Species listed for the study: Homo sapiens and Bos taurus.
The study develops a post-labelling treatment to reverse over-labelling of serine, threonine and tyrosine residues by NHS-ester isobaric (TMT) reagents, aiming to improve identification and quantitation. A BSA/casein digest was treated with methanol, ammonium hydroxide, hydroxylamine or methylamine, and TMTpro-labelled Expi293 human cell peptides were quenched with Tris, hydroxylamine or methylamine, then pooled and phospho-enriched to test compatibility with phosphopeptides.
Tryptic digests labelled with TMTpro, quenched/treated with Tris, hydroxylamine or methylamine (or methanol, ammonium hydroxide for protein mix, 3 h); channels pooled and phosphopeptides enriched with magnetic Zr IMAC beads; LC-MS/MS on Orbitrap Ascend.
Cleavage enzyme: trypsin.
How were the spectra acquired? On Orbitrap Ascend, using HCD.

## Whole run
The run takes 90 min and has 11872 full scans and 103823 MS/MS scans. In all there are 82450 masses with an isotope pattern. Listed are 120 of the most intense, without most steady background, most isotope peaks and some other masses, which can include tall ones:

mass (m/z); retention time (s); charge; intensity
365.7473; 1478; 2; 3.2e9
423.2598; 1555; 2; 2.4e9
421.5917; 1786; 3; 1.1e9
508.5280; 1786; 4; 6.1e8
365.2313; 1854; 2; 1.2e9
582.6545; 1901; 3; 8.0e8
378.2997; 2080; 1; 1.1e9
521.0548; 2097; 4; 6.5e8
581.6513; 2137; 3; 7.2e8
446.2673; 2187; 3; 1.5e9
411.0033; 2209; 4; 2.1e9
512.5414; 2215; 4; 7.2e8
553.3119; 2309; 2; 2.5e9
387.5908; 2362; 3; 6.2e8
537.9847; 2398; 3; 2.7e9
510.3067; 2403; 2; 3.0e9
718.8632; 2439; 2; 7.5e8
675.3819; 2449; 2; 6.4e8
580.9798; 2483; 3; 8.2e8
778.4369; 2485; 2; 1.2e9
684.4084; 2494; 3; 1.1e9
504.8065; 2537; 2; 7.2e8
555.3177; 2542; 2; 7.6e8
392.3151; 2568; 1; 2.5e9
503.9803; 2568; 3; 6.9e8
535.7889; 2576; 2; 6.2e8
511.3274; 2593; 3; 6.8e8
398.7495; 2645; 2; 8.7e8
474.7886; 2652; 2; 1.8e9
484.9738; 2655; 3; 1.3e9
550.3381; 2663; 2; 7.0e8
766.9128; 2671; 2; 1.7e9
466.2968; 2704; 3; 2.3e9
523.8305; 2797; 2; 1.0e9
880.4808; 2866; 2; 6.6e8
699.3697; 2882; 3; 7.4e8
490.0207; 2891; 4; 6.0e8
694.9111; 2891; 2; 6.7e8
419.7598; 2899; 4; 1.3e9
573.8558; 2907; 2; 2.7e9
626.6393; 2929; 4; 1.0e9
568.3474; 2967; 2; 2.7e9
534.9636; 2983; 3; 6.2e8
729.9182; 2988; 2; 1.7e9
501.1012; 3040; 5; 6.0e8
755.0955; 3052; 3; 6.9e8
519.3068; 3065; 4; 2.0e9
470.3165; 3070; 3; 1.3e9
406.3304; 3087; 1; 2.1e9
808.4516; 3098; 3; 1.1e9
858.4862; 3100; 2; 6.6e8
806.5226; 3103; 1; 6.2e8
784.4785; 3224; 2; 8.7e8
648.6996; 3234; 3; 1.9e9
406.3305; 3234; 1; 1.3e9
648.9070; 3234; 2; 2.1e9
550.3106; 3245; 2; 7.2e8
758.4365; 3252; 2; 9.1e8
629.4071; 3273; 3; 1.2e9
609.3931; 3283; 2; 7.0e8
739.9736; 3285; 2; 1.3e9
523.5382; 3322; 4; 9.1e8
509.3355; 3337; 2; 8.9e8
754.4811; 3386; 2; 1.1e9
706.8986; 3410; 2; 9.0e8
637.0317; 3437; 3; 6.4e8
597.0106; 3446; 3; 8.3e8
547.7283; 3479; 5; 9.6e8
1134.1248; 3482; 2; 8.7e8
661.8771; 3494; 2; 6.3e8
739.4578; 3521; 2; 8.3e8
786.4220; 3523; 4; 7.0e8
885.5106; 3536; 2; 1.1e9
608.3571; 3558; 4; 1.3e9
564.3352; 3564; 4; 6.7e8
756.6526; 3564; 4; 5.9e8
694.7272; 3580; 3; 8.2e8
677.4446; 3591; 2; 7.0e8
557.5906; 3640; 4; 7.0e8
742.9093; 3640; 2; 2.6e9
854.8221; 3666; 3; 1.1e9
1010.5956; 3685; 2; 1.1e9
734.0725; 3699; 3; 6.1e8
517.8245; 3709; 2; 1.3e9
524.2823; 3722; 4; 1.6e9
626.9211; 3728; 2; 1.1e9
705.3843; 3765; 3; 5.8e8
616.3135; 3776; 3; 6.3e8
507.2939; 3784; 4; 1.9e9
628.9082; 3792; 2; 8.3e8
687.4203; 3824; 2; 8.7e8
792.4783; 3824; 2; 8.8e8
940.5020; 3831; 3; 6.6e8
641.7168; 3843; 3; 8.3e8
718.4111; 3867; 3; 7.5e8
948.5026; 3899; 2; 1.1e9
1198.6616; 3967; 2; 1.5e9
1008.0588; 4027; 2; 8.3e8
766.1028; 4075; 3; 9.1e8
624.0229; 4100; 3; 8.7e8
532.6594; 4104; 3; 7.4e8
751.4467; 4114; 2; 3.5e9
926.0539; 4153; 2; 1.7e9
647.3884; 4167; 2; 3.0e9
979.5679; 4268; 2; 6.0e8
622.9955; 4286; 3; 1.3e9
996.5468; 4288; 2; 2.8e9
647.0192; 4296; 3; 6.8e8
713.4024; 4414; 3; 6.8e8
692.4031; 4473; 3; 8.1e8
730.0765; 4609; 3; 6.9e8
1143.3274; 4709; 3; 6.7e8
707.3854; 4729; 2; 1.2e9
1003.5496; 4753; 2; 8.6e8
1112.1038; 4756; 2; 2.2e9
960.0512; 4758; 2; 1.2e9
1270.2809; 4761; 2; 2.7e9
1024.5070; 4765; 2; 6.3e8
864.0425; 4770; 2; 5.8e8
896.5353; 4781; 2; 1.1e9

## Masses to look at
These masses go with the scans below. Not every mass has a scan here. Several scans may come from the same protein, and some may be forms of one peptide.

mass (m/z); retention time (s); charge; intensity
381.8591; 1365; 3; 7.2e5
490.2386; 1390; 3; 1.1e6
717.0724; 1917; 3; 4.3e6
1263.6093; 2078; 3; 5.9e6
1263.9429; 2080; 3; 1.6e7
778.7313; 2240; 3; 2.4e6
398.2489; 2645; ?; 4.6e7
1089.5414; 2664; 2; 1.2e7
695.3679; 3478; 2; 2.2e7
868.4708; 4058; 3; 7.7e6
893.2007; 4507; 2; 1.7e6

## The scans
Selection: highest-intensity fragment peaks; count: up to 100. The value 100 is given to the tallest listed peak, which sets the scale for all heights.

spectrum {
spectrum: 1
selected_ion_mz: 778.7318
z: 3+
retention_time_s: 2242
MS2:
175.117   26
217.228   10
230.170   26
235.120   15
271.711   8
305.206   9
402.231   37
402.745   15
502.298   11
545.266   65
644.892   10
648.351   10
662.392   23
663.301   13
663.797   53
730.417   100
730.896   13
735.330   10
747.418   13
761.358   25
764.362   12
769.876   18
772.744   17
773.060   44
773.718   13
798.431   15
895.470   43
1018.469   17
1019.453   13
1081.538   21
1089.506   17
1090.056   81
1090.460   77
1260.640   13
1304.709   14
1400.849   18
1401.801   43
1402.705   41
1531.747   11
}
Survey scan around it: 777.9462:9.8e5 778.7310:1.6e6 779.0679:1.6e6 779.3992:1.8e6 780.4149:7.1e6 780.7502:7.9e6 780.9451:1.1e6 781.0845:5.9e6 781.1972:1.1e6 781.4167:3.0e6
Ions assigned: [(175.117, "y1 +R"), (545.266, "y5"), (761.358, "y7 +TD"), (1018.469, "y10 +GSL"), (1531.747, "y16"), (402.231, "b4²⁺"), (502.298, "b6²⁺ +LS"), (730.896, "b12²⁺"), (895.470, "b15²⁺ +LTD"), (772.744, "prec-H2O³⁺"), (773.060, "prec-NH3³⁺")]
Suggested sequence: [TMTpro]-RVQDLSAGGQGSLTDSGPER (0.90)
From: Alpha-taxilin (TXLNA, P40222)

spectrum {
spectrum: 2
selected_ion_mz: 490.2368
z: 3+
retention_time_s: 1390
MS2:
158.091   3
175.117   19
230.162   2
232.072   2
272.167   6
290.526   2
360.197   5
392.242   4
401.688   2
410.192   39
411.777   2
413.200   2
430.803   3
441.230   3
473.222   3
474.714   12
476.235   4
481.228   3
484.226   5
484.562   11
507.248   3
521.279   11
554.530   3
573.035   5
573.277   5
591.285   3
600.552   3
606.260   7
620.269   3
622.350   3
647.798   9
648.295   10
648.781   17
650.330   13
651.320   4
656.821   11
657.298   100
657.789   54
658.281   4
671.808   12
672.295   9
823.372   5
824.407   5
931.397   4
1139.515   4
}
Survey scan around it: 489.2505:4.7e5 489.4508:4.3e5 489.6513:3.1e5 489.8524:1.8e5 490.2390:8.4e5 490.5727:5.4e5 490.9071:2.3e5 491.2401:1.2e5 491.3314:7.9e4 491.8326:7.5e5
Ions assigned: [(175.117, "y1 +R"), (360.197, "y3 +AN"), (606.260, "y5 +DM"), (410.192, "y7²⁺ +GR"), (474.714, "y8²⁺ +E"), (392.242, "b1 +[TMTpro]-S"), (521.279, "b2 +E"), (650.330, "b3 +E"), (647.798, "b9²⁺"), (158.091, "y1-NH3"), (473.222, "y4-H2O"), (931.397, "y8-NH3"), (481.228, "b6-NH3²⁺"), (484.562, "prec-NH3³⁺"), (648.295, "b9²⁺ isotope")]
Suggested sequence: [TMTpro]-SEEGRDMANR (0.99)
From: Rho-related GTP-binding protein RhoC (RHOC, P08134)

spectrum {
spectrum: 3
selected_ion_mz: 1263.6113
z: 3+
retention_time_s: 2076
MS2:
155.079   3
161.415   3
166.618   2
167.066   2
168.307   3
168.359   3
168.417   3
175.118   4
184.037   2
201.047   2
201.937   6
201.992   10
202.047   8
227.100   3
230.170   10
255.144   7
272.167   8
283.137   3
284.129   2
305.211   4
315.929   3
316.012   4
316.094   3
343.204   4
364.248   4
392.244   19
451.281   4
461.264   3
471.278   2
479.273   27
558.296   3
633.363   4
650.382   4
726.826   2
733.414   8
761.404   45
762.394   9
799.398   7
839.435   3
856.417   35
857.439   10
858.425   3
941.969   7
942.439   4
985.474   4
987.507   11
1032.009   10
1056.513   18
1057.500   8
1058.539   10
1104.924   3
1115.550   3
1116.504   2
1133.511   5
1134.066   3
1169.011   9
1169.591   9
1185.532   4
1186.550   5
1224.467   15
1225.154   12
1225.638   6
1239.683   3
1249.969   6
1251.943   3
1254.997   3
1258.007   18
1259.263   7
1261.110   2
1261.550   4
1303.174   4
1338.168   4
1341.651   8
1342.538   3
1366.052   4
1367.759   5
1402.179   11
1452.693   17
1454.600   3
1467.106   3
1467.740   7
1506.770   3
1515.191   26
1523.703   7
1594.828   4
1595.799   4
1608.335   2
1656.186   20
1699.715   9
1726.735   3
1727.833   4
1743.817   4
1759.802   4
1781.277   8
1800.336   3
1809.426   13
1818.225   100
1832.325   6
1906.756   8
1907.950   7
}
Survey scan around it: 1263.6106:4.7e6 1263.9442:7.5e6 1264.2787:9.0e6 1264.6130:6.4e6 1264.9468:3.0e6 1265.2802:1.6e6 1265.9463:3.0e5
Ions assigned: [(175.118, "y1 +R"), (272.167, "y2 +P"), (343.204, "y3 +A"), (558.296, "y5 +SQ"), (799.398, "y8 +PGS"), (856.417, "y9 +G"), (985.474, "y10 +E"), (1056.513, "y11 +A"), (1185.532, "y12 +E"), (1452.693, "y15 +PAV"), (1032.009, "y21²⁺"), (392.244, "b1 +[TMTpro]-S"), (479.273, "b2 +S"), (633.363, "b4 +PG"), (761.404, "b5 +Q"), (987.507, "b7 +PE"), (1058.539, "b8 +A"), (1115.550, "b9 +G"), (1341.651, "b11 +PE"), (941.969, "b16²⁺"), (255.144, "y2-NH3"), (461.264, "b2-H2O"), (364.248, "a1"), (451.281, "a2"), (733.414, "a5"), (283.137, "internal PGQ"), (305.211, "tag ion")]
Suggested sequence: [TMTpro]-SSPGQPEAGPEGAQERPSQAAPAVEAEGPGSSQAPR (0.99)
From: Alpha-taxilin (TXLNA, P40222)

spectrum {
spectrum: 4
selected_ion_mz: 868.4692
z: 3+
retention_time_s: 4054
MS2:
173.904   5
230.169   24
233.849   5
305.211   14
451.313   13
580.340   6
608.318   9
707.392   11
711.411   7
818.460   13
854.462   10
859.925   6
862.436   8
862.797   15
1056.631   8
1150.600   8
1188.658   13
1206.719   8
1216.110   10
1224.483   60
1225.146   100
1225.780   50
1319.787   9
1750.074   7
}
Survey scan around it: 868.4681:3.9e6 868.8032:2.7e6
Ions assigned: [(451.313, "y1 +K[TMTpro]"), (711.411, "y3 +ME"), (608.318, "b3 +[TMTpro]-SSE"), (707.392, "b4 +V"), (854.462, "b5 +F"), (818.460, "b9²⁺"), (862.797, "prec-NH3³⁺"), (305.211, "tag ion")]
Suggested sequence: [TMTpro]-SSEVFTTFK[TMTpro]QEMEK[TMTpro] (0.90)
From: Alpha-taxilin (TXLNA, P40222)

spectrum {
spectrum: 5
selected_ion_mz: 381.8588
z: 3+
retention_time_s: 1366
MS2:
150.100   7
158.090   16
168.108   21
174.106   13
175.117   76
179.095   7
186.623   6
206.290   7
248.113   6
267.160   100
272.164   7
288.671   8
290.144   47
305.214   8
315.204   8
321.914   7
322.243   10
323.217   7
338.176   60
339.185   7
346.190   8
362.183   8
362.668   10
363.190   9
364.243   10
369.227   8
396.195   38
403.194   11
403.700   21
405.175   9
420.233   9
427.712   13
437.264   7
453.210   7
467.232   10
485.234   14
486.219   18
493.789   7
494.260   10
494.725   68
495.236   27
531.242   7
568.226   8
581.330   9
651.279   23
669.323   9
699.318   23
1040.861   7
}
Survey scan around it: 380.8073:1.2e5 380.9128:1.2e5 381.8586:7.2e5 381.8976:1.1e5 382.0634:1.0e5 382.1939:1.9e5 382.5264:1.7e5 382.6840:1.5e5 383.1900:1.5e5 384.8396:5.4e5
Ions assigned: no assignments
Suggested sequence: no reliable match

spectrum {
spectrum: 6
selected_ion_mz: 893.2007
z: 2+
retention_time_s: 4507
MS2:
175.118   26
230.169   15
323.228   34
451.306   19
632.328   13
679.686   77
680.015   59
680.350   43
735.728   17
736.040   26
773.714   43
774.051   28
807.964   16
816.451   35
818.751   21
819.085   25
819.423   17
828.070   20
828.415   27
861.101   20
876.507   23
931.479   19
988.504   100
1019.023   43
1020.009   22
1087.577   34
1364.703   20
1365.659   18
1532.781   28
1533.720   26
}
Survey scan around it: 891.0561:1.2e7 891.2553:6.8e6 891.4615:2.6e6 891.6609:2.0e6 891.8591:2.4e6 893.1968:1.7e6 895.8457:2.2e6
Ions assigned: no assignments
Suggested sequence: no reliable match

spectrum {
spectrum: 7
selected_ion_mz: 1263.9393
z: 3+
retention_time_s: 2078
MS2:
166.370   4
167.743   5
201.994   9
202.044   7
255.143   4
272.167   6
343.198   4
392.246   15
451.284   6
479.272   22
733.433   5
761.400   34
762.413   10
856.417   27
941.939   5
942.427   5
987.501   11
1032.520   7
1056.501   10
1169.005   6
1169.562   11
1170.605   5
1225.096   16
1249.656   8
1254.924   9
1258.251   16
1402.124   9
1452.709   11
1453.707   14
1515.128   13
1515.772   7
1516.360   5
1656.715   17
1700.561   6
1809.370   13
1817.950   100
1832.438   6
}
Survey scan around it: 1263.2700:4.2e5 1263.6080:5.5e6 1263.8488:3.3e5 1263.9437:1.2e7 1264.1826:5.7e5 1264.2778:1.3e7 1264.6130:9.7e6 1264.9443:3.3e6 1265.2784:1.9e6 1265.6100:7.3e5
Ions assigned: [(272.167, "y2 +PR"), (856.417, "y9"), (1056.501, "y11 +AE"), (1452.709, "y15"), (392.246, "b1 +[TMTpro]-S"), (479.272, "b2 +S"), (761.400, "b5 +PGQ"), (987.501, "b7 +PE"), (941.939, "b16²⁺"), (255.143, "y2-NH3"), (451.284, "a2"), (1453.707, "y15 isotope")]
Suggested sequence: [TMTpro]-SSPGQPEAGPEGAQERPSQAAPAVEAEGPGSSQAPR as its M+1 isotope (0.40); [TMTpro]-SSPGQPEAGPEGAQERPSQ[Deamidated]AAPAVEAEGPGSSQAPR (0.10); [TMTpro]-SSPGQPEAGPEGAQ[Deamidated]ERPSQAAPAVEAEGPGSSQAPR (0.05); something unlisted (0.45)
From: Alpha-taxilin (TXLNA, P40222), if the peptide is right

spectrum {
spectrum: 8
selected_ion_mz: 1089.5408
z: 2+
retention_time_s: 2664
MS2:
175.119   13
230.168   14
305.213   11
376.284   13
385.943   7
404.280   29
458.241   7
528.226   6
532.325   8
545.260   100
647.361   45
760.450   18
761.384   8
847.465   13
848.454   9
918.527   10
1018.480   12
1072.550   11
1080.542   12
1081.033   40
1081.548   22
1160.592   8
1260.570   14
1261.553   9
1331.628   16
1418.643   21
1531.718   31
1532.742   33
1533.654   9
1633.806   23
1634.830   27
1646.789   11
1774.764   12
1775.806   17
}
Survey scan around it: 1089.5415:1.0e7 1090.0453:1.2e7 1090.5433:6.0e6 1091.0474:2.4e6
Against scan 1, this peptide measures about 156.11 Da lighter. The peaks in common include scan 1's y1, y5, y10 and y16.
Ions assigned: [(175.119, "y1 +R"), (458.241, "y4 +GPE"), (545.260, "y5 +S"), (1018.480, "y10"), (1260.570, "y13 +GGQ"), (1331.628, "y14 +A"), (1418.643, "y15 +S"), (1531.718, "y16 +L"), (1646.789, "y17 +D"), (404.280, "b1 +[TMTpro]-V"), (647.361, "b3 +QD"), (760.450, "b4 +L"), (918.527, "b6 +SA"), (1633.806, "b14"), (376.284, "a1"), (1080.542, "prec-H2O²⁺"), (1081.033, "prec-NH3²⁺"), (305.213, "tag ion")]
Suggested sequence: [TMTpro]-VQDLSAGGQGSLTDSGPER (0.99)
From: Alpha-taxilin (TXLNA, P40222)

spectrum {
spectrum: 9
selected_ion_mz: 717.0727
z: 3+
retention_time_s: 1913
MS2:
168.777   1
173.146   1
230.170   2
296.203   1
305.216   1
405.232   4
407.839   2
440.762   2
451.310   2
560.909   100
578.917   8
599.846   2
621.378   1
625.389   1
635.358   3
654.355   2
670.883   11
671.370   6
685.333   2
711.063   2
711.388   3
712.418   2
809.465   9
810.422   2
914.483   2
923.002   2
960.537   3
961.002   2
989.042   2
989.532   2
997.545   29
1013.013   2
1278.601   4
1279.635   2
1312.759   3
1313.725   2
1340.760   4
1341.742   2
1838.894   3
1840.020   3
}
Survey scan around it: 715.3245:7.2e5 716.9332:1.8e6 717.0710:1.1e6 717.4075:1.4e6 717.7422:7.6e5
Ions assigned: [(625.389, "y3 +SSK[TMTpro]"), (712.418, "y4 +S"), (809.465, "y5 +P"), (405.232, "y5²⁺"), (440.762, "y6²⁺ +A"), (599.846, "b9²⁺"), (635.358, "b10²⁺ +A"), (1340.760, "b11 +A"), (670.883, "b11²⁺"), (1312.759, "a11"), (711.063, "prec-H2O³⁺"), (305.216, "tag ion")]
Suggested sequence: [TMTpro]-VQRPPSAASAAPSSSK[TMTpro] (0.90)
From: Nucleoporin NUP188 (NUP188, Q5SRE5)

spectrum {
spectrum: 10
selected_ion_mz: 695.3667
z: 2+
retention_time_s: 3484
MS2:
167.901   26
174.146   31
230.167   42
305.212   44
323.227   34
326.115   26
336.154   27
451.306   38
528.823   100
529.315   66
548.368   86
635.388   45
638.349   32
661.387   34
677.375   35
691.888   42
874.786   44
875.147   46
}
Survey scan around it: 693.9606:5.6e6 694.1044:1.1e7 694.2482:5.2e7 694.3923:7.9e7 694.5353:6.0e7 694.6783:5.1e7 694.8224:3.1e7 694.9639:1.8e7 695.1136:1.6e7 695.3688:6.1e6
Ions assigned: no assignments
Suggested sequence: unknown

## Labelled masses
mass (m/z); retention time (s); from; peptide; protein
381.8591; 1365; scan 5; no label; -
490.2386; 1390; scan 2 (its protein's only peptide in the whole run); [TMTpro]-SEEGRDMANR; RHOC (rests on one peptide)
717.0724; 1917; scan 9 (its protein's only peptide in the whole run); [TMTpro]-VQRPPSAASAAPSSSK[TMTpro]; NUP188 (rests on one peptide)
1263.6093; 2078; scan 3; [TMTpro]-SSPGQPEAGPEGAQERPSQAAPAVEAEGPGSSQAPR; TXLNA
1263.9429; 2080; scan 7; [TMTpro]-SSPGQPEAGPEGAQERPSQAAPAVEAEGPGSSQAPR as its M+1 isotope (only a guess); TXLNA, if the peptide is right
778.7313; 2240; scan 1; [TMTpro]-RVQDLSAGGQGSLTDSGPER; TXLNA
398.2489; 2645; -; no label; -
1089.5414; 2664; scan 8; [TMTpro]-VQDLSAGGQGSLTDSGPER; TXLNA
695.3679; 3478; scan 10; no label; -
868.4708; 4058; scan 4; [TMTpro]-SSEVFTTFK[TMTpro]QEMEK[TMTpro]; TXLNA
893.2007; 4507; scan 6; no label; -

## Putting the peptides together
- Scans 1, 3, 4 and 8: 4 peptides of Alpha-taxilin (TXLNA, P40222). These scans cover residues 18-53, 404-417 and 484-503 of its 546 residues. Scan 7 may belong here too.